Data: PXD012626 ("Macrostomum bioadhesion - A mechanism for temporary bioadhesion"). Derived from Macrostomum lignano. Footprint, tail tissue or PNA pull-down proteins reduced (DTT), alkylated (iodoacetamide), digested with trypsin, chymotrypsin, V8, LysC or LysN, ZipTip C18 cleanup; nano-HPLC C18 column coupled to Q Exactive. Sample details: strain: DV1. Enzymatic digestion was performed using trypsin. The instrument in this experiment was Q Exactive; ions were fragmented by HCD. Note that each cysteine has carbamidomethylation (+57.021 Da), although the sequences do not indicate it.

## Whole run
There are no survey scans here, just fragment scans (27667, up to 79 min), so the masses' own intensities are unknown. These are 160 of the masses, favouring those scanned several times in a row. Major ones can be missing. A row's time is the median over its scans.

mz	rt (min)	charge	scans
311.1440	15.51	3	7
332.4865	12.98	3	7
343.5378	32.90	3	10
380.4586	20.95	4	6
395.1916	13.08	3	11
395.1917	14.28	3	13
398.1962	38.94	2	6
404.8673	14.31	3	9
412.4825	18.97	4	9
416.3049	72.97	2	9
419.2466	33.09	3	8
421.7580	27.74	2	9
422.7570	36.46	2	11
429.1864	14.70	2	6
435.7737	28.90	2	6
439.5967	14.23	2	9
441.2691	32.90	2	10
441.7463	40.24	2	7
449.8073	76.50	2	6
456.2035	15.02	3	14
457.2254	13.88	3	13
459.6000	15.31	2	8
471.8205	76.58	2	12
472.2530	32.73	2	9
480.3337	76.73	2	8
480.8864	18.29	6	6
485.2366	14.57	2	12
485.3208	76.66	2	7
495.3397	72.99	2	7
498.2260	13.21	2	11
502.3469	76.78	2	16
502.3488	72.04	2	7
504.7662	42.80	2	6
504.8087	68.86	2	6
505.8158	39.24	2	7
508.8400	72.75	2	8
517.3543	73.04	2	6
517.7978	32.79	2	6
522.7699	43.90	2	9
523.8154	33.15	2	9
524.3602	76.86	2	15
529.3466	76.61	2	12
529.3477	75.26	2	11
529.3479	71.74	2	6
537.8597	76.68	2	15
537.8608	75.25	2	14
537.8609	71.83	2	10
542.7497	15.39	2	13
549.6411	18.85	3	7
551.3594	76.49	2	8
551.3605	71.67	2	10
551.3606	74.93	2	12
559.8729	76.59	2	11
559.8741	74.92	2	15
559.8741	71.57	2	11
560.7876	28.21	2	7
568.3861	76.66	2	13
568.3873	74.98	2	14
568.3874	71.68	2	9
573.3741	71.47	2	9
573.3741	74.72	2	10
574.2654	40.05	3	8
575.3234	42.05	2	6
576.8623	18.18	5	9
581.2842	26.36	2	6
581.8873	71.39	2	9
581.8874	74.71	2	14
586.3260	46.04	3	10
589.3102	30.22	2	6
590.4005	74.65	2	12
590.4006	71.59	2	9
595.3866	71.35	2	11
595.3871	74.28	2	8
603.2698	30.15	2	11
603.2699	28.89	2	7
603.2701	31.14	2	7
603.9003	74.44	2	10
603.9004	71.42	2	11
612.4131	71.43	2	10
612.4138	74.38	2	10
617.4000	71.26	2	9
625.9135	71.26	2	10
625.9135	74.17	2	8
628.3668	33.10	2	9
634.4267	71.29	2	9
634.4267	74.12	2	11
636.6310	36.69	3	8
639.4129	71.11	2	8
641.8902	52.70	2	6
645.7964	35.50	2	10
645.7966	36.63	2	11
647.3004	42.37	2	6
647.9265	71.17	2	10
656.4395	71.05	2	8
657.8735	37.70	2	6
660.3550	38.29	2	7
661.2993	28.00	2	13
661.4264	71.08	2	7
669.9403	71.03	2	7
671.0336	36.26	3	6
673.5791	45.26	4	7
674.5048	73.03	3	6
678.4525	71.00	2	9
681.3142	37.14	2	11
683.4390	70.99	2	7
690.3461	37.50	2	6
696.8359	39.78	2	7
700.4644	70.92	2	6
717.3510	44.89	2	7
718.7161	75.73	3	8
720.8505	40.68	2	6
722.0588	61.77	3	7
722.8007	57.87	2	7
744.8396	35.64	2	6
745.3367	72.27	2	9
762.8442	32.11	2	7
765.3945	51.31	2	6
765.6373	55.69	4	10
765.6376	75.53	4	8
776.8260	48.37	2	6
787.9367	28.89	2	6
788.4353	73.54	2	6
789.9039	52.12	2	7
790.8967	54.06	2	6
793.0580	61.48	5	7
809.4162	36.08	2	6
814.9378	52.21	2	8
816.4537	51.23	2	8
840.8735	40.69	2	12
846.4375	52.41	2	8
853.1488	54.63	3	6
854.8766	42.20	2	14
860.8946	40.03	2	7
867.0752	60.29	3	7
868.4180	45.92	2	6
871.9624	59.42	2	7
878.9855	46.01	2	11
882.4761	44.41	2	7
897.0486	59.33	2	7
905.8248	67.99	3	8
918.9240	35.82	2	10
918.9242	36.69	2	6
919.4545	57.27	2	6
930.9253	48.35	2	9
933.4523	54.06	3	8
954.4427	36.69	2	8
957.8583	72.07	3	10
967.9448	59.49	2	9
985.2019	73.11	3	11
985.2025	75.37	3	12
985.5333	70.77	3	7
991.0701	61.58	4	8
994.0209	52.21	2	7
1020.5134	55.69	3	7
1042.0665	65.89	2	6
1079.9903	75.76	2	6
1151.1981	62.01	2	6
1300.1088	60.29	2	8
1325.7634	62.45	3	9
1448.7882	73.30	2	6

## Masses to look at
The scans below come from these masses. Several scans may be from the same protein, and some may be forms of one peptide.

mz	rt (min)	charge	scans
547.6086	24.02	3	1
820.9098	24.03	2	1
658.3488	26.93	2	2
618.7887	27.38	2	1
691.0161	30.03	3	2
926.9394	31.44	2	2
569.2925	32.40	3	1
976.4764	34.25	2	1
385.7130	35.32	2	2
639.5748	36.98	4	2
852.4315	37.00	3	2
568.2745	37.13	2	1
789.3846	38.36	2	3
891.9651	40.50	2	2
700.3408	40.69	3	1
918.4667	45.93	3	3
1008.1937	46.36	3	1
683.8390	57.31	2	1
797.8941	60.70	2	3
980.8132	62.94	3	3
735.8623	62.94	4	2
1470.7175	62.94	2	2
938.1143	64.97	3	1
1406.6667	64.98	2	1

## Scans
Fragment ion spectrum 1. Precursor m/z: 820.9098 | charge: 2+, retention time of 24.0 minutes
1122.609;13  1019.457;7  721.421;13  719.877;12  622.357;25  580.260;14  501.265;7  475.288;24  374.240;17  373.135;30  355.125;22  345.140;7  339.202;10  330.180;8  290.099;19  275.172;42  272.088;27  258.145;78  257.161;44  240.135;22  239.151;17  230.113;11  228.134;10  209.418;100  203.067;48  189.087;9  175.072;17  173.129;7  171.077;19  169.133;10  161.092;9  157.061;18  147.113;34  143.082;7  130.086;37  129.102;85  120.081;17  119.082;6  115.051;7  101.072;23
Peak labels:
101.072  Imm-Q
120.081  Imm-F
129.102  y1-H2O
130.086  y1-NH3
147.113  y1
161.092  internal ST-CO
171.077  internal ST-H2O
175.072  a2
189.087  internal ST
203.067  b2
228.134  internal VQ
230.113  internal TQ
257.161  y2-H2O
258.145  y2-NH3
272.088  b3-H2O
275.172  y2
290.099  b3
373.135  b4-H2O
374.240  y3
475.288  y4
622.357  y5
719.877  y13(2+)
721.421  y6
1019.457  b10
1122.609  y10
Top candidate: SDSTQGSEKVFTVQK, probability 99%
Source protein: VWFD domain-containing protein (A0A1I8JE62)

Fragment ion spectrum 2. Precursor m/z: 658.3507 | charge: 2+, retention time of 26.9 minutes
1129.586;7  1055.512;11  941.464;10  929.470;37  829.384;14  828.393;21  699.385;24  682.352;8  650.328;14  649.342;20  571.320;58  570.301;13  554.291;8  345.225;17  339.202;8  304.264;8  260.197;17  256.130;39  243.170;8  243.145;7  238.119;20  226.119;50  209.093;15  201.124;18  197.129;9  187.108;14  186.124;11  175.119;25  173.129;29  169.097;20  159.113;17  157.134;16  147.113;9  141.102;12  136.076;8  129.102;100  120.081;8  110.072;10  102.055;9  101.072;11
Peak labels:
101.072  Imm-Q
102.055  Imm-E
159.113  a2
169.097  b2-H2O
175.119  y1
187.108  b2
256.130  b3-H2O
345.225  y3
554.291  y5-NH3
571.320  y5
649.342  precursor-H2O(2+)
682.352  y6-NH3
699.385  y6
929.470  y8
1129.586  y10
Top candidate: VSSLTEQPEGIR, probability 90%
Source protein: VWFD domain-containing protein (A0A1I8JE62)

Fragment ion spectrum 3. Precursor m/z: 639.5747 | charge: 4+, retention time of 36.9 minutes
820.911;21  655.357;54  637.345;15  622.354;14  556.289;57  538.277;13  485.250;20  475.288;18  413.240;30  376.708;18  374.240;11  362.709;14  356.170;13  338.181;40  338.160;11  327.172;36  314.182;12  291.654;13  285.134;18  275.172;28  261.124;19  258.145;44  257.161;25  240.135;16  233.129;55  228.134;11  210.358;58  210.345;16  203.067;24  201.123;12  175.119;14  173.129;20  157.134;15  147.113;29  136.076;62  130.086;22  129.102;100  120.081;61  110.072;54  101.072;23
Compared with scan 1, this peptide measures about 914.46 Da heavier. Recurring here: scan 1's y1, y2, y3, y4 and y5.
Peak labels:
101.072  Imm-Q
110.072  Imm-H
120.081  Imm-F
129.102  y1-H2O
130.086  y1-NH3
136.076  Imm-Y
147.113  y1
173.129  a2
201.123  b2
203.067  internal SD
228.134  internal VQ
233.129  internal PY-CO
257.161  y2-H2O
258.145  y2-NH3
261.124  internal PY
275.172  y2
285.134  internal HF
338.181  b3
356.170  internal HFA
374.240  y3
376.708  b7(2+)
475.288  y4
485.250  b4
538.277  b5-H2O
556.289  b5
622.354  y5
637.345  b6-H2O
655.357  b6
820.911  y15(2+)
Top candidate: TVHFAVPYSDSTQGSEKVFTVQK, probability 99%
Source protein: VWFD domain-containing protein (A0A1I8JE62)

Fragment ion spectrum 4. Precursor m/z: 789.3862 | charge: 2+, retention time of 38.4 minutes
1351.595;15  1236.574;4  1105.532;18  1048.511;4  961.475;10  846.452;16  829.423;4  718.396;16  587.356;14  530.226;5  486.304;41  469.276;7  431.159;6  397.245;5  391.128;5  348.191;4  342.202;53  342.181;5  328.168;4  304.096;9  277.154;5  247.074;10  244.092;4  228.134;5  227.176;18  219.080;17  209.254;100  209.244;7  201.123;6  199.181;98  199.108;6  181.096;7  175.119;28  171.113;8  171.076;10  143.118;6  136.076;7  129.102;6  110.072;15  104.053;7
Peak labels:
104.053  Imm-M
171.113  internal TP-CO
175.119  y1
181.096  internal TP-H2O
199.108  internal TP
199.181  a2
219.080  internal DM-CO
227.176  b2
244.092  internal DQ
247.074  internal DM
304.096  internal DMG
342.202  b3
391.128  internal DMGS
469.276  y4-NH3
486.304  y4
587.356  y5
718.396  y6
829.423  y7-NH3
846.452  y7
961.475  y8
1048.511  y9
1105.532  y10
1236.574  y11
1351.595  y12
Top candidate: LIDMGSDQMTPTIR, probability 99%
Source protein: VWFD domain-containing protein (A0A1I8JE62)

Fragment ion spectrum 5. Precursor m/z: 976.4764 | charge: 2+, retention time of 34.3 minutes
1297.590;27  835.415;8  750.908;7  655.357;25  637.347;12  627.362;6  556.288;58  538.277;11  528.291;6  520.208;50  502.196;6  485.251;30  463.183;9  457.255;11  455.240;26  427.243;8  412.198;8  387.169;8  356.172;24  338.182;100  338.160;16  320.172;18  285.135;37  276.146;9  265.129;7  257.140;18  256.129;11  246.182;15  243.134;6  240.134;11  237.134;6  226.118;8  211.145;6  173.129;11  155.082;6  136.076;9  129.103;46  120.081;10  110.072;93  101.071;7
Against scan 3, this peptide measures about 603.33 Da lighter. Recurring here: scan 3's b3, b4, b5 and b6.
Peak labels:
101.071  Imm-Q
110.072  Imm-H
120.081  Imm-F
136.076  Imm-Y
173.129  a2
237.134  internal VH
246.182  y2
257.140  internal HF-CO
285.135  internal HF
320.172  b3-H2O
338.182  b3
356.172  internal HFA
455.240  internal VHFA
457.255  a4
463.183  internal PYSD
485.251  b4
528.291  a5
538.277  b5-H2O
556.288  b5
627.362  a6
637.347  b6-H2O
655.357  b6
835.415  y8
1297.590  y12
Top candidate: TVHFAVPYSDSTQGSEKV, probability 90%
Source protein: VWFD domain-containing protein (A0A1I8JE62)

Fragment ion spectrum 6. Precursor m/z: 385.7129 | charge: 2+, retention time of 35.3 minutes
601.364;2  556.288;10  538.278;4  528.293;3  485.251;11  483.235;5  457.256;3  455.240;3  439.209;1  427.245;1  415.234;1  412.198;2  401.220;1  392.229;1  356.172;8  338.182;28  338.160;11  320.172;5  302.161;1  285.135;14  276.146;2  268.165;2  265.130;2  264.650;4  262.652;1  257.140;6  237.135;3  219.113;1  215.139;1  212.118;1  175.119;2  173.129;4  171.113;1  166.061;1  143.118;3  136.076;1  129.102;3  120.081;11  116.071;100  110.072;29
Relative to scan 5, the neutral mass is about 1181.53 Da lighter. Recurring here: scan 5's b3, b4 and b5.
Peak labels:
110.072  Imm-H
116.071  y1
120.081  Imm-F
143.118  internal AV-CO
171.113  internal AV
173.129  a2
215.139  y2
219.113  internal FA
237.135  internal VH
257.140  internal HF-CO
268.165  y3-H2O
285.135  internal HF
320.172  b3-H2O
338.182  b3
356.172  internal HFA
415.234  y4-H2O
455.240  internal VHFA
457.256  a4
485.251  b4
528.293  a5
538.278  b5-H2O
556.288  b5
Top candidate: TVHFAVP, probability 90%
Source protein: VWFD domain-containing protein (A0A1I8JE62)

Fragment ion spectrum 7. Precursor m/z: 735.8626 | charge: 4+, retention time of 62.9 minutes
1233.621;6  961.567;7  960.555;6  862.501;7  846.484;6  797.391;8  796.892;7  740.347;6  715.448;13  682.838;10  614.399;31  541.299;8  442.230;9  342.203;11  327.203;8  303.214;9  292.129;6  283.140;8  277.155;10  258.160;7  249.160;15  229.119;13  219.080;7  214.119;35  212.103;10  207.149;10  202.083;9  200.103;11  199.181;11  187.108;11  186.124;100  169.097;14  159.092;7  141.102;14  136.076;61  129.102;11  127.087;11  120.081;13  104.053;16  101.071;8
Peak labels:
101.071  Imm-Q
104.053  Imm-M
129.102  y1-H2O
136.076  Imm-Y
169.097  internal VS-H2O
186.124  a2
187.108  internal VS
200.103  internal AQ
202.083  internal SN
214.119  b2
229.119  internal ID
249.160  internal YL-CO
277.155  internal YL
292.129  internal QY
303.214  y2
327.203  b3
342.203  internal LID
442.230  b4
541.299  b5
614.399  y5
682.838  y12(2+)
715.448  y6
740.347  y13(2+)
796.892  y14(2+)
797.391  y14(2+) M+1
846.484  y7
1233.621  y11
Top candidate: NVIDVSNMAQYLIDMGSDQMTPTIRK, probability 90%
Source protein: VWFD domain-containing protein (A0A1I8JE62)

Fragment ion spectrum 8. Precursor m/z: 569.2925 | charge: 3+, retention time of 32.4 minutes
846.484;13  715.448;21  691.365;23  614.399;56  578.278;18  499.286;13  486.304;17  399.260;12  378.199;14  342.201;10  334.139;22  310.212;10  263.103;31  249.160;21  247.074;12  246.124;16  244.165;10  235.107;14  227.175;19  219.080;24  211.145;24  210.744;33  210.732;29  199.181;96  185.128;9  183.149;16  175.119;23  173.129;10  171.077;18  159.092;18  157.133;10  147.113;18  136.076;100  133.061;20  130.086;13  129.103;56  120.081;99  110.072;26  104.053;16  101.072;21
Compared with scan 4, this peptide measures about 128.10 Da heavier. Recurring here: that scan's b2 and b3. Moved by the same mass: scan 4's y4 to 614.399 (y5 here), y5 to 715.448 (y6 here), y6 to 846.484 (y7 here).
Peak labels:
101.072  Imm-Q
104.053  Imm-M
129.103  y1-H2O
130.086  y1-NH3
147.113  y1
199.181  a2
227.175  b2
342.201  b3
614.399  y5
715.448  y6
846.484  y7
Top candidate: LIDMGSDQMTPTIRK, probability 90%
Source protein: VWFD domain-containing protein (A0A1I8JE62)

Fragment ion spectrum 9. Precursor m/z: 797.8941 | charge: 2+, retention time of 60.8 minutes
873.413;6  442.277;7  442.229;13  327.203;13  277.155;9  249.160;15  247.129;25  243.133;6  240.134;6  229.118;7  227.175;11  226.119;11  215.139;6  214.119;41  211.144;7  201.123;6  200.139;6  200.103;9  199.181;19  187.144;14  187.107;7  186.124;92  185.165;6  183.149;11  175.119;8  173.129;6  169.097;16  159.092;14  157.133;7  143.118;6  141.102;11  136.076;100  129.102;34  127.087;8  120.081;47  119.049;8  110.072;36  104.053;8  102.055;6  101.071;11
Against scan 7, this peptide measures about 1345.65 Da lighter. Shared peaks include scan 7's b2, b3 and b4.
Peak labels:
101.071  Imm-Q
104.053  Imm-M
136.076  Imm-Y
169.097  internal VS-H2O
186.124  a2
187.107  internal VS
199.181  internal LI-CO
200.103  internal AQ
214.119  b2
227.175  internal LI
229.118  y2-H2O
247.129  y2
249.160  internal YL-CO
277.155  internal YL
327.203  b3
442.229  b4
873.413  b8
Top candidate: NVIDVSNMAQYLID, probability 75%
Source protein: VWFD domain-containing protein (A0A1I8JE62), if the peptide is right

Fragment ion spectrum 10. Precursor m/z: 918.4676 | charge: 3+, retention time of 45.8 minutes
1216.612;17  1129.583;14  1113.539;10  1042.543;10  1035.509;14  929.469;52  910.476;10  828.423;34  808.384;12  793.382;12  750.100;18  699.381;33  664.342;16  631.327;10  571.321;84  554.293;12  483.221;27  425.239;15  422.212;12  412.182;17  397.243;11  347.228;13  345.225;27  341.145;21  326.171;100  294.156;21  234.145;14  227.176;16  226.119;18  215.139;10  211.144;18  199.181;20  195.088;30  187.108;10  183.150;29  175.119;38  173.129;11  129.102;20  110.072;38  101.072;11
Against scan 2, the neutral mass is about 1437.69 Da heavier. The peaks in common include that scan's y1, y3, y5, y6, y8 and y10.
Peak labels:
101.072  Imm-Q
175.119  y1
183.150  internal PI-CO
187.108  internal VS
199.181  a2
211.144  internal PI
215.139  internal LT
226.119  internal PQ
227.176  b2
326.171  internal PID
341.145  internal PQD
345.225  y3
412.182  internal PQDA
425.239  internal PIDV
483.221  internal PQDAA
554.293  y5-NH3
571.321  y5
631.327  b6
699.381  y6
828.423  y7
929.469  y8
1042.543  y9
1113.539  b11
1129.583  y10
1216.612  y11
Top candidate: LLSSETPQDAAPIDVSSLTEQPEGIR, probability 90%
Source protein: VWFD domain-containing protein (A0A1I8JE62)

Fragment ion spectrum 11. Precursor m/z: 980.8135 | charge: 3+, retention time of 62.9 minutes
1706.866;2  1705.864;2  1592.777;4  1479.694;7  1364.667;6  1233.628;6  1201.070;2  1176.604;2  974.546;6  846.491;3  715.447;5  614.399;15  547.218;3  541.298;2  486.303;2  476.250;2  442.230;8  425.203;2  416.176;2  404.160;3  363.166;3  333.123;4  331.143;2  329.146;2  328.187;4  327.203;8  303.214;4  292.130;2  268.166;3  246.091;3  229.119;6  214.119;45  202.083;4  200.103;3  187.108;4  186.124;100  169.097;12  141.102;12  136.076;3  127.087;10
The same neutral mass as scan 7, in a different charge state and at about the same time. Shared peaks include scan 7's b3, b4, b5, y2, y5, y6, y7 and y11.
Peak labels:
136.076  Imm-Y
169.097  internal VS-H2O
186.124  a2
187.108  internal VS
200.103  internal AQ
202.083  internal SN
214.119  b2
229.119  internal ID
246.091  internal NM
292.130  internal QY
303.214  y2
327.203  b3
328.187  internal VID
331.143  internal MAQ
333.123  internal SNM
363.166  internal AQY
404.160  internal SNMA
416.176  internal DVSN
425.203  b4-NH3
442.230  b4
476.250  internal AQYL
541.298  b5
614.399  y5
715.447  y6
846.491  y7
974.546  y8
1176.604  y10
1233.628  y11
1364.667  y12
1479.694  y13
1592.777  y14
1705.864  y15
1706.866  y15 M+1
Top candidate: NVIDVSNMAQYLIDMGSDQMTPTIRK, probability 99%
Source protein: VWFD domain-containing protein (A0A1I8JE62)

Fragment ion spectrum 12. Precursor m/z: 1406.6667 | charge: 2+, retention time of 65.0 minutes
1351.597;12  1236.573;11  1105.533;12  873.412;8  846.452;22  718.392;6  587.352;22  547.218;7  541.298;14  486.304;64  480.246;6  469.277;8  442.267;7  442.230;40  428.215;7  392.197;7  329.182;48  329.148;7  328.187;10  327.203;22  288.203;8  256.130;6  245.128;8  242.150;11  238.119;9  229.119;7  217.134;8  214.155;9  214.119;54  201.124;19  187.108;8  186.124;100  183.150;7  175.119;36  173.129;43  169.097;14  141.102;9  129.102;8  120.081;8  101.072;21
Against scan 11, this peptide measures about 128.10 Da lighter. Shared peaks include that scan's b2, b3, b4 and b5. Shifted by that mass: scan 11's y2 to 175.119 (y1 here), y5 to 486.304 (y4 here), y6 to 587.352 (y5 here), y7 to 718.392 (y6 here), y8 to 846.452 (y7 here).
Peak labels:
101.072  Imm-Q
169.097  internal VS-H2O
175.119  y1
186.124  a2
187.108  internal VS
201.124  internal ID-CO
214.119  b2
229.119  internal ID
288.203  y2
327.203  b3
328.187  internal VID
442.230  b4
469.277  y4-NH3
486.304  y4
541.298  b5
587.352  y5
718.392  y6
846.452  y7
873.412  b8
1105.533  y10
1236.573  y11
1351.597  y12
Top candidate: NVIDVSNMAQYLIDMGSDQMTPTIR, probability 99%
Source protein: VWFD domain-containing protein (A0A1I8JE62)

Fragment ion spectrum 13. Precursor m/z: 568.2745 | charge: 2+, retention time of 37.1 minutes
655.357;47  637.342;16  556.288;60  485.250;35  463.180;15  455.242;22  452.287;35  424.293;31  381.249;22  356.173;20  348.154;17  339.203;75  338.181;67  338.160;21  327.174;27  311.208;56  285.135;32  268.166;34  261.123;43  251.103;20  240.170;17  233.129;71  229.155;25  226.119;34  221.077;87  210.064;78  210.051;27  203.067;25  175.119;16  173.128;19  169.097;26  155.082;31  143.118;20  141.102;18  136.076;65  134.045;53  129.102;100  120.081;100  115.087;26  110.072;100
Against scan 6, this peptide measures about 365.12 Da heavier. Recurring here: scan 6's b3, b4 and b5.
Peak labels:
110.072  Imm-H
120.081  Imm-F
134.045  y1
136.076  Imm-Y
173.128  a2
203.067  y2-H2O
221.077  y2
233.129  internal PY-CO
251.103  internal YS
261.123  internal PY
268.166  internal AVP
285.135  internal HF
338.181  b3
348.154  internal PYS
356.173  internal HFA
455.242  internal VHFA
463.180  y4-H2O
485.250  b4
556.288  b5
637.342  b6-H2O
655.357  b6
Top candidate: TVHFAVPYSD, probability 99%
Source protein: VWFD domain-containing protein (A0A1I8JE62)

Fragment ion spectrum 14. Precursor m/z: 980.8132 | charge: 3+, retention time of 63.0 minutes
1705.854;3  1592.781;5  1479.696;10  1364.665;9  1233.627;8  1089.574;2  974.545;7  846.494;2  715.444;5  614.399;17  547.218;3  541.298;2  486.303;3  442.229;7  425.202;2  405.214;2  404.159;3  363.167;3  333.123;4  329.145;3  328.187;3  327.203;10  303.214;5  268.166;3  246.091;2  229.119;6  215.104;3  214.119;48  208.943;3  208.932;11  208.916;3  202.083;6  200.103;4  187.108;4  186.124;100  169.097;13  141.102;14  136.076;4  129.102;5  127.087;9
Same precursor as scan 11 and at about the same time. Recurring here: scan 11's y6, y7, y8, y11, y12, y13, y14 and y15.
Peak labels:
129.102  y1-H2O
136.076  Imm-Y
169.097  internal VS-H2O
186.124  a2
187.108  internal VS
200.103  internal AQ
202.083  internal SN
214.119  b2
215.104  internal DV
229.119  internal ID
246.091  internal NM
303.214  y2
327.203  b3
328.187  internal VID
333.123  internal SNM
363.167  internal AQY
404.159  internal SNMA
405.214  internal QYL
425.202  b4-NH3
442.229  b4
541.298  b5
614.399  y5
715.444  y6
846.494  y7
974.545  y8
1089.574  y9
1233.627  y11
1364.665  y12
1479.696  y13
1592.781  y14
1705.854  y15
Top candidate: NVIDVSNMAQYLIDMGSDQMTPTIRK, probability 99%
Source protein: VWFD domain-containing protein (A0A1I8JE62)

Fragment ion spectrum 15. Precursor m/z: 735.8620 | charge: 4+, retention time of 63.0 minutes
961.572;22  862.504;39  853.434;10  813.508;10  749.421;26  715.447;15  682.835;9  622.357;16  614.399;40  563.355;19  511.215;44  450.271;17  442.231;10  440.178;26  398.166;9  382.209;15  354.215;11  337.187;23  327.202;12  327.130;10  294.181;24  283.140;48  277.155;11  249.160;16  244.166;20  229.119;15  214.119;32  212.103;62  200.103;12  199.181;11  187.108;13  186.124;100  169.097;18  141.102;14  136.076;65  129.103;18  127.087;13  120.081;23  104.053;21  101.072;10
Same neutral mass as scan 11, at another charge and at about the same time. The peaks in common include that scan's b2, b3, b4, y5 and y6.
Peak labels:
101.072  Imm-Q
104.053  Imm-M
129.103  y1-H2O
136.076  Imm-Y
186.124  a2
214.119  b2
327.202  b3
442.231  b4
614.399  y5
682.835  y12(2+)
715.447  y6
853.434  y15(2+)
Top candidate: NVIDVSNMAQYLIDMGSDQMTPTIRK, probability 90%
Source protein: VWFD domain-containing protein (A0A1I8JE62)

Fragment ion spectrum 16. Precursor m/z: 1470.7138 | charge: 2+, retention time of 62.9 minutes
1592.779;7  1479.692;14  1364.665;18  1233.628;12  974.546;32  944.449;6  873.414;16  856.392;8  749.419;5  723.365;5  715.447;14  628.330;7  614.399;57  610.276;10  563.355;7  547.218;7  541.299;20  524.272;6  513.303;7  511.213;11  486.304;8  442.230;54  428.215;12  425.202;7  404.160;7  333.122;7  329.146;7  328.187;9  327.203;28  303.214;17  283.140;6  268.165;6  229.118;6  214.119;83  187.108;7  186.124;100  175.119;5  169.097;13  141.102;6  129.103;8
The same neutral mass as scan 14, at another charge and at about the same time. Shared peaks include that scan's y2, y5, y6, y8, y11, y12, y13 and y14.
Peak labels:
129.103  y1-H2O
169.097  internal VS-H2O
186.124  a2
187.108  internal VS
214.119  b2
229.118  internal ID
303.214  y2
327.203  b3
328.187  internal VID
333.122  internal SNM
404.160  internal SNMA
425.202  b4-NH3
442.230  b4
513.303  a5
524.272  b5-NH3
541.299  b5
614.399  y5
628.330  b6
715.447  y6
856.392  b8-NH3
873.414  b8
944.449  b9
974.546  y8
1233.628  y11
1364.665  y12
1479.692  y13
1592.779  y14
Top candidate: NVIDVSNMAQYLIDMGSDQMTPTIRK, probability 99%
Source protein: VWFD domain-containing protein (A0A1I8JE62)

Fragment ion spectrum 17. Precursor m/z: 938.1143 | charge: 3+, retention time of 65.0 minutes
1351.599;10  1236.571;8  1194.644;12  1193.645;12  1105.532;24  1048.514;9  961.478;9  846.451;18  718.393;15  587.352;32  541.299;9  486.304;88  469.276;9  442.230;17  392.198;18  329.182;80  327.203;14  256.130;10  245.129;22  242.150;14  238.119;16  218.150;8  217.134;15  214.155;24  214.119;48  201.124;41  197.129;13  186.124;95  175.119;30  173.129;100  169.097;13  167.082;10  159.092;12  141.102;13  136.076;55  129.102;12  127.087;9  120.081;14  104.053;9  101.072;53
Same neutral mass as scan 12, at another charge and at about the same time. Shared peaks include scan 12's y1, y4, y5, y6, y7, y10, y11 and y12.
Peak labels:
101.072  Imm-Q
104.053  Imm-M
136.076  Imm-Y
175.119  y1
186.124  a2
214.119  b2
327.203  b3
442.230  b4
469.276  y4-NH3
486.304  y4
541.299  b5
587.352  y5
718.393  y6
846.451  y7
961.478  y8
1048.514  y9
1105.532  y10
1236.571  y11
1351.599  y12
Top candidate: NVIDVSNMAQYLIDMGSDQMTPTIR, probability 99%
Source protein: VWFD domain-containing protein (A0A1I8JE62)

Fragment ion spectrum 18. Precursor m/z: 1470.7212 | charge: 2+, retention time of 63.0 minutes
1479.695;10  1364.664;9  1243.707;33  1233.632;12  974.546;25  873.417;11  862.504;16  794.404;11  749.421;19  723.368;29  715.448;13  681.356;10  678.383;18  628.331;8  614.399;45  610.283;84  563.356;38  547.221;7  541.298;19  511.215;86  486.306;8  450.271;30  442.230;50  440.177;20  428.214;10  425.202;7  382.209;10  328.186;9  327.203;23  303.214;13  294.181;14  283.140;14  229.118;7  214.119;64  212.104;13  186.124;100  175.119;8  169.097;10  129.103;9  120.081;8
Same neutral mass as scan 7, at another charge and at about the same time. Recurring here: that scan's b2, b3, b4, b5, y2, y5, y6 and y11.
Peak labels:
129.103  y1-H2O
186.124  a2
214.119  b2
229.118  internal ID
303.214  y2
327.203  b3
328.186  internal VID
425.202  b4-NH3
442.230  b4
541.298  b5
614.399  y5
628.331  b6
715.448  y6
873.417  b8
974.546  y8
1233.632  y11
1364.664  y12
1479.695  y13
Top candidate: NVIDVSNMAQYLIDMGSDQMTPTIRK, probability 99%
Source protein: VWFD domain-containing protein (A0A1I8JE62)

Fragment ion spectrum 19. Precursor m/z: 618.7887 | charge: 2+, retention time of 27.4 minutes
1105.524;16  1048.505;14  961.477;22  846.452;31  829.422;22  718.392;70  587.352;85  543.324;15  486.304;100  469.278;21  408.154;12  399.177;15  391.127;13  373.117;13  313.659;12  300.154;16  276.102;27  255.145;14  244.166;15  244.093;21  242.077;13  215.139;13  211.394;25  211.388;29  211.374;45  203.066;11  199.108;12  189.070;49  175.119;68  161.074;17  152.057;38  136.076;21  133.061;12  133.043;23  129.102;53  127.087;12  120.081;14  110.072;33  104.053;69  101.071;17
Against scan 4, the neutral mass is about 341.20 Da lighter. The peaks in common include scan 4's y1, y4, y5, y6, y7, y8, y9 and y10.
Peak labels:
101.071  Imm-Q
104.053  Imm-M
161.074  a2
175.119  y1
189.070  b2
199.108  internal TP
203.066  internal SD
215.139  internal TI
244.093  internal DQ
276.102  b3
300.154  internal TPT
373.117  b4-H2O
391.127  b4
469.278  y4-NH3
486.304  y4
587.352  y5
718.392  y6
829.422  y7-NH3
846.452  y7
961.477  y8
1048.505  y9
1105.524  y10
Top candidate: MGSDQMTPTIR, probability 99%
Source protein: VWFD domain-containing protein (A0A1I8JE62)

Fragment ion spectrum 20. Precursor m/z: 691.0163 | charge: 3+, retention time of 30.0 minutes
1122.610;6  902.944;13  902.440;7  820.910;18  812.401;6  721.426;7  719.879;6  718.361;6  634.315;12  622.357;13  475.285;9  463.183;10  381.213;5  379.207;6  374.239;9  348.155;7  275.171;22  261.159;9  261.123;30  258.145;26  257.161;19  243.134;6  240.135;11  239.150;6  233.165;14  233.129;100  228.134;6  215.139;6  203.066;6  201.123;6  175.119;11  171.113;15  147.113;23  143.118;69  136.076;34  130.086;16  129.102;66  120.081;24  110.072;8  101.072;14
Against scan 1, the neutral mass is about 430.22 Da heavier. Recurring here: that scan's y1, y2, y3, y4, y5, y6, y10 and y13(2+).
Peak labels:
101.072  Imm-Q
120.081  Imm-F
129.102  y1-H2O
130.086  y1-NH3
136.076  Imm-Y
143.118  a2
147.113  y1
171.113  b2
201.123  internal TV
203.066  internal SD
228.134  internal VQ
233.129  internal PY-CO
257.161  y2-H2O
258.145  y2-NH3
261.123  internal PY
275.171  y2
348.155  internal PYS
374.239  y3
463.183  internal PYSD
475.285  y4
622.357  y5
634.315  y17(3+)
719.879  y13(2+)
721.426  y6
812.401  y15-NH3(2+)
820.910  y15(2+)
902.440  y16(2+)
902.944  y16(2+) M+1
1122.610  y10
Top candidate: AVPYSDSTQGSEKVFTVQK, probability 99%
Source protein: VWFD domain-containing protein (A0A1I8JE62)

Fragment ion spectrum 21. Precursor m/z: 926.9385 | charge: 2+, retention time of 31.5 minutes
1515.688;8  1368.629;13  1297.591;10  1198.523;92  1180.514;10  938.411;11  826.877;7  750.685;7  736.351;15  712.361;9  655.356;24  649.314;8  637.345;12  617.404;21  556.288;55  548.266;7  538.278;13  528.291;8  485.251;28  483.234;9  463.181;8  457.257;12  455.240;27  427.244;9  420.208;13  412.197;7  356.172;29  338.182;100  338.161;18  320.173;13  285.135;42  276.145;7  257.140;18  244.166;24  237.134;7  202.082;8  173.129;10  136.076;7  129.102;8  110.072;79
Against scan 5, the neutral mass is about 99.08 Da lighter. Shared peaks include scan 5's b3, b4, b5 and b6. Moved by the same mass: that scan's y8 to 736.351 (y7 here), y12 to 1198.523 (y11 here).
Peak labels:
110.072  Imm-H
129.102  y1-H2O
136.076  Imm-Y
173.129  a2
237.134  internal VH
257.140  internal HF-CO
285.135  internal HF
320.173  b3-H2O
338.182  b3
356.172  internal HFA
420.208  y4
455.240  internal VHFA
457.257  a4
463.181  internal PYSD
485.251  b4
528.291  a5
538.278  b5-H2O
548.266  y5
556.288  b5
637.345  b6-H2O
649.314  y6
655.356  b6
736.351  y7
826.877  y15(2+)
938.411  y9
1180.514  y11-H2O
1198.523  y11
1297.591  y12
1368.629  y13
1515.688  y14
Top candidate: TVHFAVPYSDSTQGSEK, probability 99%
Source protein: VWFD domain-containing protein (A0A1I8JE62)

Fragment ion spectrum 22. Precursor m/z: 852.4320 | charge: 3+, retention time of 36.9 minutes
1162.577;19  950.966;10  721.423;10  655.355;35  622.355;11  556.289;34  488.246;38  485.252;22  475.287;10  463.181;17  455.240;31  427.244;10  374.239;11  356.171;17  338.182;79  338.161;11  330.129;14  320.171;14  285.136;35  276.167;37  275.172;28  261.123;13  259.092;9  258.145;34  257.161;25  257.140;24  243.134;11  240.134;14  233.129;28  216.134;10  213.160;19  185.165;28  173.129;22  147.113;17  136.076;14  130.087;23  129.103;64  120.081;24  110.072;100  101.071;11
Same neutral mass as scan 3, at another charge and at about the same time. Shared peaks include scan 3's b4, b5, b6, y1, y2, y3, y4 and y5.
Peak labels:
101.071  Imm-Q
110.072  Imm-H
120.081  Imm-F
129.103  y1-H2O
130.087  y1-NH3
136.076  Imm-Y
147.113  y1
173.129  a2
233.129  internal PY-CO
257.140  internal HF-CO
257.161  y2-H2O
258.145  y2-NH3
261.123  internal PY
275.172  y2
285.136  internal HF
320.171  b3-H2O
338.182  b3
356.171  internal HFA
374.239  y3
455.240  internal VHFA
463.181  internal PYSD
475.287  y4
485.252  b4
556.289  b5
622.355  y5
655.355  b6
721.423  y6
950.966  y17(2+)
Top candidate: TVHFAVPYSDSTQGSEKVFTVQK, probability 90%
Source protein: VWFD domain-containing protein (A0A1I8JE62)

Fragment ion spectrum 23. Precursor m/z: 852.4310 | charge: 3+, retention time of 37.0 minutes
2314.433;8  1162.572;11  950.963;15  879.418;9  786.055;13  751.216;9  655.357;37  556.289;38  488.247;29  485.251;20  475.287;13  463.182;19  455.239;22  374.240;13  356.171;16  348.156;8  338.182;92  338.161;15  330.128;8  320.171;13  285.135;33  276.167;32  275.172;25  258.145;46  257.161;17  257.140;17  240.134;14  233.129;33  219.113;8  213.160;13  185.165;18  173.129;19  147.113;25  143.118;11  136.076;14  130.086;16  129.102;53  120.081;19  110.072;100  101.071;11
Same neutral mass as scan 3, at another charge and at about the same time. Shared peaks include scan 3's b3, b4, b5, b6, y1, y2, y3 and y4.
Peak labels:
101.071  Imm-Q
110.072  Imm-H
120.081  Imm-F
129.102  y1-H2O
130.086  y1-NH3
136.076  Imm-Y
147.113  y1
173.129  a2
219.113  internal FA
257.140  internal HF-CO
257.161  y2-H2O
258.145  y2-NH3
275.172  y2
285.135  internal HF
320.171  b3-H2O
338.182  b3
348.156  internal PYS
356.171  internal HFA
374.240  y3
455.239  internal VHFA
463.182  internal PYSD
475.287  y4
485.251  b4
556.289  b5
655.357  b6
950.963  y17(2+)
Top candidate: TVHFAVPYSDSTQGSEKVFTVQK, probability 90%
Source protein: VWFD domain-containing protein (A0A1I8JE62)

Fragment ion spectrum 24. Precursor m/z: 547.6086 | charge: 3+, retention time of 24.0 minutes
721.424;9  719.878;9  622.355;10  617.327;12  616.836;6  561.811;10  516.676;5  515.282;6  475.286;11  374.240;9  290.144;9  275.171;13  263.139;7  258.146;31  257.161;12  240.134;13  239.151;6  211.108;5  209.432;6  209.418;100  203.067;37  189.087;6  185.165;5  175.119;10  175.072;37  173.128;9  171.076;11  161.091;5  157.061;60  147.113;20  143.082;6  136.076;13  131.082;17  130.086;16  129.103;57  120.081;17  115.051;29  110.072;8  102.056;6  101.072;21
The same neutral mass as scan 1, in a different charge state and at about the same time. Recurring here: scan 1's b2, y1, y2, y3, y4, y5, y6 and y13(2+).
Peak labels:
101.072  Imm-Q
102.056  Imm-E
120.081  Imm-F
129.103  y1-H2O
130.086  y1-NH3
147.113  y1
175.072  a2
203.067  b2
257.161  y2-H2O
258.146  y2-NH3
275.171  y2
374.240  y3
475.286  y4
561.811  y10(2+)
616.836  y11-H2O(2+)
617.327  y11-NH3(2+)
622.355  y5
719.878  y13(2+)
721.424  y6
Top candidate: SDSTQGSEKVFTVQK, probability 99%
Source protein: VWFD domain-containing protein (A0A1I8JE62)

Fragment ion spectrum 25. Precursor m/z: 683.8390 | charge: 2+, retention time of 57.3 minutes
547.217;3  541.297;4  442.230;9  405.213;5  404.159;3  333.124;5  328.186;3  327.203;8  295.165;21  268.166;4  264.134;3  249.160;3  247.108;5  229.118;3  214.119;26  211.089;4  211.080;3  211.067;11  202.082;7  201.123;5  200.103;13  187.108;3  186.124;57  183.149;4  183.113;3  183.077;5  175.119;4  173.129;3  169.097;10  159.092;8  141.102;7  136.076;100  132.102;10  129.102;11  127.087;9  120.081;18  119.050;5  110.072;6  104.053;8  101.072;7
Against scan 12, this peptide measures about 1445.66 Da lighter. Shared peaks include scan 12's b2, b3, b4 and b5.
Peak labels:
101.072  Imm-Q
104.053  Imm-M
132.102  y1
136.076  Imm-Y
169.097  internal VS-H2O
186.124  a2
187.108  internal VS
200.103  internal AQ
201.123  internal ID-CO
202.082  internal SN
214.119  b2
229.118  internal ID
295.165  y2
327.203  b3
328.186  internal VID
333.124  internal SNM
404.159  internal SNMA
405.213  y3-H2O
442.230  b4
541.297  b5
Top candidate: NVIDVSNMAQYL, probability 99%
Source protein: VWFD domain-containing protein (A0A1I8JE62)

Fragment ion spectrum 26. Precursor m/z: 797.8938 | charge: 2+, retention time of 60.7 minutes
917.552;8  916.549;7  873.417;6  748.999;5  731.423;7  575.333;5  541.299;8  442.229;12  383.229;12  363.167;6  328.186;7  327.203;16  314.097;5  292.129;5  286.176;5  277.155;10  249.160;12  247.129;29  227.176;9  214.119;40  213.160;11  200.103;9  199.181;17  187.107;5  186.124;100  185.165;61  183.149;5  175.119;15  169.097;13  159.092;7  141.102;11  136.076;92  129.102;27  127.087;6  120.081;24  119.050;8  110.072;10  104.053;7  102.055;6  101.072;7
Compared with scan 25, this peptide measures about 228.11 Da heavier. Shared peaks include that scan's b2, b3, b4 and b5.
Peak labels:
101.072  Imm-Q
104.053  Imm-M
136.076  Imm-Y
169.097  internal VS-H2O
185.165  internal VI-CO
186.124  a2
187.107  internal VS
199.181  internal LI-CO
200.103  internal AQ
213.160  internal VI
214.119  b2
227.176  internal LI
247.129  y2
249.160  internal YL-CO
277.155  internal YL
292.129  internal QY
327.203  b3
328.186  internal VID
363.167  internal AQY
442.229  b4
541.299  b5
873.417  b8
Top candidate: NVIDVSNMAQYLID, probability 80%
Source protein: VWFD domain-containing protein (A0A1I8JE62), if the peptide is right

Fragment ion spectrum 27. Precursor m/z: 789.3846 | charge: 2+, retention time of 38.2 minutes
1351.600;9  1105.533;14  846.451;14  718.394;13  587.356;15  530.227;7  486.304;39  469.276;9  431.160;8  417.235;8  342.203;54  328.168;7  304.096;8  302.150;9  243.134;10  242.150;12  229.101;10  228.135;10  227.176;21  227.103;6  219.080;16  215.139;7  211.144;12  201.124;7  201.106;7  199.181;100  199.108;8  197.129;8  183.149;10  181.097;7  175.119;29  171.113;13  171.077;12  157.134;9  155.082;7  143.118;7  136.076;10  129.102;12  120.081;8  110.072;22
The same precursor as scan 4 and at about the same time. Recurring here: that scan's b3, y1, y4, y5, y6, y7, y10 and y12.
Peak labels:
171.113  internal TP-CO
175.119  y1
181.097  internal TP-H2O
197.129  internal TI-H2O
199.108  internal TP
199.181  a2
215.139  internal TI
227.176  b2
304.096  internal DMG
342.203  b3
469.276  y4-NH3
486.304  y4
587.356  y5
718.394  y6
846.451  y7
1105.533  y10
1351.600  y12
Top candidate: LIDMGSDQMTPTIR, probability 99%
Source protein: VWFD domain-containing protein (A0A1I8JE62)

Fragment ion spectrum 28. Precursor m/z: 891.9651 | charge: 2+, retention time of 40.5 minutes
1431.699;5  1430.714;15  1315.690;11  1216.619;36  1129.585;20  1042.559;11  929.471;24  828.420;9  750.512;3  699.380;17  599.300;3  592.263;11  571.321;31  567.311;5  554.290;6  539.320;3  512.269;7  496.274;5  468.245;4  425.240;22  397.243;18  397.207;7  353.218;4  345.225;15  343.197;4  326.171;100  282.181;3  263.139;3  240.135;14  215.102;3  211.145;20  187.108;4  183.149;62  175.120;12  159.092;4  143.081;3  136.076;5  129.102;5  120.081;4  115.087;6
Relative to scan 2, this peptide measures about 467.23 Da heavier. Recurring here: scan 2's y1, y3, y5, y6, y8 and y10.
Peak labels:
115.087  a2
143.081  b2
175.120  y1
183.149  internal PI-CO
187.108  internal VS
211.145  internal PI
215.102  internal DV
240.135  b3
282.181  internal API
326.171  internal PID
345.225  y3
353.218  b4
397.207  internal APID
425.240  internal PIDV
468.245  b5
512.269  internal PIDVS
539.320  a6
554.290  y5-NH3
567.311  b6
571.321  y5
599.300  internal PIDVSS
699.380  y6
828.420  y7
929.471  y8
1042.559  y9
1129.585  y10
1216.619  y11
1315.690  y12
1430.714  y13
Top candidate: AAPIDVSSLTEQPEGIR, probability 99%
Source protein: VWFD domain-containing protein (A0A1I8JE62)

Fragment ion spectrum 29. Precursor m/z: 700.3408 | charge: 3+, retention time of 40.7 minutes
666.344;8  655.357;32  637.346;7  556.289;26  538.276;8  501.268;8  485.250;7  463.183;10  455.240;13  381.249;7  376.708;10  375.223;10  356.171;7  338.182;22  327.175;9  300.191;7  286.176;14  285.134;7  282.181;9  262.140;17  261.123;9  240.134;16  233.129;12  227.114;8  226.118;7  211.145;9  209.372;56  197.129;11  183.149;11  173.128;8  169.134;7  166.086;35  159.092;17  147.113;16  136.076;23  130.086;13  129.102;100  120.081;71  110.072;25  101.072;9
Compared with scan 5, the neutral mass is about 147.06 Da heavier. Shared peaks include that scan's b3, b4, b5 and b6.
Peak labels:
101.072  Imm-Q
110.072  Imm-H
120.081  Imm-F
136.076  Imm-Y
166.086  y1
173.128  a2
197.129  y3(2+)
233.129  internal PY-CO
261.123  internal PY
285.134  internal HF
338.182  b3
356.171  internal HFA
376.708  b7(2+)
455.240  internal VHFA
463.183  internal PYSD
485.250  b4
538.276  b5-H2O
556.289  b5
637.346  b6-H2O
655.357  b6
666.344  y6
Top candidate: TVHFAVPYSDSTQGSEKVF, probability 90%
Source protein: VWFD domain-containing protein (A0A1I8JE62)

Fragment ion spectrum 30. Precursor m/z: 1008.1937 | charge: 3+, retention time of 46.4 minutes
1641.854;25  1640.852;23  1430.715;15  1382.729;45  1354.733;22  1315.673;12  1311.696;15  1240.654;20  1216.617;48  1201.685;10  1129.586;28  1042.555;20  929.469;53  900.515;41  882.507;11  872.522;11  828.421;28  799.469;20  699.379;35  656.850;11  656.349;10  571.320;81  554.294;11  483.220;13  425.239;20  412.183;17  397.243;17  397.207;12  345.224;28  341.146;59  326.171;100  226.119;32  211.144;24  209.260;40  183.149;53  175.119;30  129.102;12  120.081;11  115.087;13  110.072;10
Compared with scan 10, the neutral mass is about 269.18 Da heavier. The peaks in common include scan 10's y3, y5, y6, y7, y8, y9, y10 and y11. Moved by the same mass: scan 10's b6 to 900.515 (b8 here), b11 to 1382.729 (b13 here).
Peak labels:
175.119  y1
183.149  internal PI-CO
211.144  internal PI
226.119  internal PQ
326.171  internal PID
341.146  internal PQD
345.224  y3
397.207  internal APID
412.183  internal PQDA
425.239  internal PIDV
483.220  internal PQDAA
554.294  y5-NH3
571.320  y5
656.349  b12(2+)
656.850  b12(2+) M+1
699.379  y6
799.469  b7
828.421  y7
872.522  a8
882.507  b8-H2O
900.515  b8
929.469  y8
1042.555  y9
1129.586  y10
1216.617  y11
1240.654  b11
1311.696  b12
1354.733  a13
1382.729  b13
1430.715  y13
1640.852  y15
1641.854  y15 M+1
Top candidate: LRLLSSETPQDAAPIDVSSLTEQPEGIR, probability 99%
Source protein: VWFD domain-containing protein (A0A1I8JE62)

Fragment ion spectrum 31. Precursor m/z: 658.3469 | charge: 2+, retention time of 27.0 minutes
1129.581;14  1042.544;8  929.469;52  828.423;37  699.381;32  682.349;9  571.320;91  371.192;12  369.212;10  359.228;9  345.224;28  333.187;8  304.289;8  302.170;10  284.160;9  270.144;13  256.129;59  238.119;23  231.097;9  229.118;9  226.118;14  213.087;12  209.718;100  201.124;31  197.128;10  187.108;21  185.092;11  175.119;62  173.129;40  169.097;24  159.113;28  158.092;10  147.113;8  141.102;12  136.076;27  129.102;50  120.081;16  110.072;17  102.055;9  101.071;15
Same precursor as scan 2 and at about the same time. Shared peaks include scan 2's b2, y1, y3, y5, y6, y8 and y10.
Peak labels:
101.071  Imm-Q
102.055  Imm-E
158.092  y1-NH3
159.113  a2
169.097  b2-H2O
173.129  internal SL-CO
175.119  y1
187.108  b2
201.124  internal SL
213.087  internal TE-H2O
226.118  internal QP
231.097  internal TE
256.129  b3-H2O
284.160  internal SLT-H2O
302.170  internal SLT
345.224  y3
369.212  b4-H2O
571.320  y5
682.349  y6-NH3
699.381  y6
828.423  y7
929.469  y8
1042.544  y9
1129.581  y10
Top candidate: VSSLTEQPEGIR, probability 99%
Source protein: VWFD domain-containing protein (A0A1I8JE62)

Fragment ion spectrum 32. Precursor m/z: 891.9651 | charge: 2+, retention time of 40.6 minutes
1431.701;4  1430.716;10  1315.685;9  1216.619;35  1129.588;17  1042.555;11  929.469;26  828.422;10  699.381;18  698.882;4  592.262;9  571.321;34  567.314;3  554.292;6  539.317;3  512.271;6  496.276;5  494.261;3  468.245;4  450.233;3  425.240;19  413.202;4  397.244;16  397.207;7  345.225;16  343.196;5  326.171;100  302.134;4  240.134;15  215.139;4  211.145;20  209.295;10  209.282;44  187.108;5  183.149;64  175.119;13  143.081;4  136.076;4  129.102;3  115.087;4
Same precursor as scan 28 and at about the same time. Shared peaks include scan 28's y6, y7, y8, y9, y10, y11, y12 and y13.
Peak labels:
115.087  a2
143.081  b2
175.119  y1
183.149  internal PI-CO
187.108  internal VS
211.145  internal PI
215.139  internal LT
240.134  b3
302.134  internal DVS
326.171  internal PID
345.225  y3
397.207  internal APID
425.240  internal PIDV
450.233  b5-H2O
468.245  b5
512.271  internal PIDVS
539.317  a6
554.292  y5-NH3
567.314  b6
571.321  y5
699.381  y6
828.422  y7
929.469  y8
1042.555  y9
1129.588  y10
1216.619  y11
1315.685  y12
1430.716  y13
Top candidate: AAPIDVSSLTEQPEGIR, probability 99%
Source protein: VWFD domain-containing protein (A0A1I8JE62)

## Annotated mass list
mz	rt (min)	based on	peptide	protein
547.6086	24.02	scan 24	SDSTQGSEKVFTVQK	VWFD domain-containing protein (A0A1I8JE62)
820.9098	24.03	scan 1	SDSTQGSEKVFTVQK	VWFD domain-containing protein (A0A1I8JE62)
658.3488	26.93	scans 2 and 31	VSSLTEQPEGIR	VWFD domain-containing protein (A0A1I8JE62)
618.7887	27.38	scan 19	MGSDQMTPTIR	VWFD domain-containing protein (A0A1I8JE62)
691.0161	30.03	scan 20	AVPYSDSTQGSEKVFTVQK	VWFD domain-containing protein (A0A1I8JE62)
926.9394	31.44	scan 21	TVHFAVPYSDSTQGSEK	VWFD domain-containing protein (A0A1I8JE62)
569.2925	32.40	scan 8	LIDMGSDQMTPTIRK	VWFD domain-containing protein (A0A1I8JE62)
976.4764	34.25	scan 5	TVHFAVPYSDSTQGSEKV	VWFD domain-containing protein (A0A1I8JE62)
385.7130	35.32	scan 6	TVHFAVP	VWFD domain-containing protein (A0A1I8JE62)
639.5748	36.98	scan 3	TVHFAVPYSDSTQGSEKVFTVQK	VWFD domain-containing protein (A0A1I8JE62)
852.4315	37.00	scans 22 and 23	TVHFAVPYSDSTQGSEKVFTVQK	VWFD domain-containing protein (A0A1I8JE62)
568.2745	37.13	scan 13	TVHFAVPYSD	VWFD domain-containing protein (A0A1I8JE62)
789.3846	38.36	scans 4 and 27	LIDMGSDQMTPTIR	VWFD domain-containing protein (A0A1I8JE62)
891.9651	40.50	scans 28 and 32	AAPIDVSSLTEQPEGIR	VWFD domain-containing protein (A0A1I8JE62)
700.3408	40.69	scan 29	TVHFAVPYSDSTQGSEKVF	VWFD domain-containing protein (A0A1I8JE62)
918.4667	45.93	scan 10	LLSSETPQDAAPIDVSSLTEQPEGIR	VWFD domain-containing protein (A0A1I8JE62)
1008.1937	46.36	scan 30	LRLLSSETPQDAAPIDVSSLTEQPEGIR	VWFD domain-containing protein (A0A1I8JE62)
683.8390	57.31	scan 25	NVIDVSNMAQYL	VWFD domain-containing protein (A0A1I8JE62)
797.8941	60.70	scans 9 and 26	NVIDVSNMAQYLID (uncertain)	VWFD domain-containing protein (A0A1I8JE62), if the peptide is right
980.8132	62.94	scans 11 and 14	NVIDVSNMAQYLIDMGSDQMTPTIRK	VWFD domain-containing protein (A0A1I8JE62)
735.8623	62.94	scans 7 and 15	NVIDVSNMAQYLIDMGSDQMTPTIRK	VWFD domain-containing protein (A0A1I8JE62)
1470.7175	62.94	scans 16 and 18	NVIDVSNMAQYLIDMGSDQMTPTIRK	VWFD domain-containing protein (A0A1I8JE62)
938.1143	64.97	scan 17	NVIDVSNMAQYLIDMGSDQMTPTIR	VWFD domain-containing protein (A0A1I8JE62)
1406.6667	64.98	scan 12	NVIDVSNMAQYLIDMGSDQMTPTIR	VWFD domain-containing protein (A0A1I8JE62)

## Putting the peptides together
- Scans 1, 2, 3, 4, 5, 6, 7, 8, 10, 11, 12, 13, 14, 15, 16, 17, 18, 19, 20, 21, 22, 23, 24, 25, 27, 28, 29, 30, 31 and 32: 18 peptides of VWFD domain-containing protein (A0A1I8JE62). These scans cover residues 253-278 and 283-333 of its 2081 residues. Scans 9 and 26 may belong here too.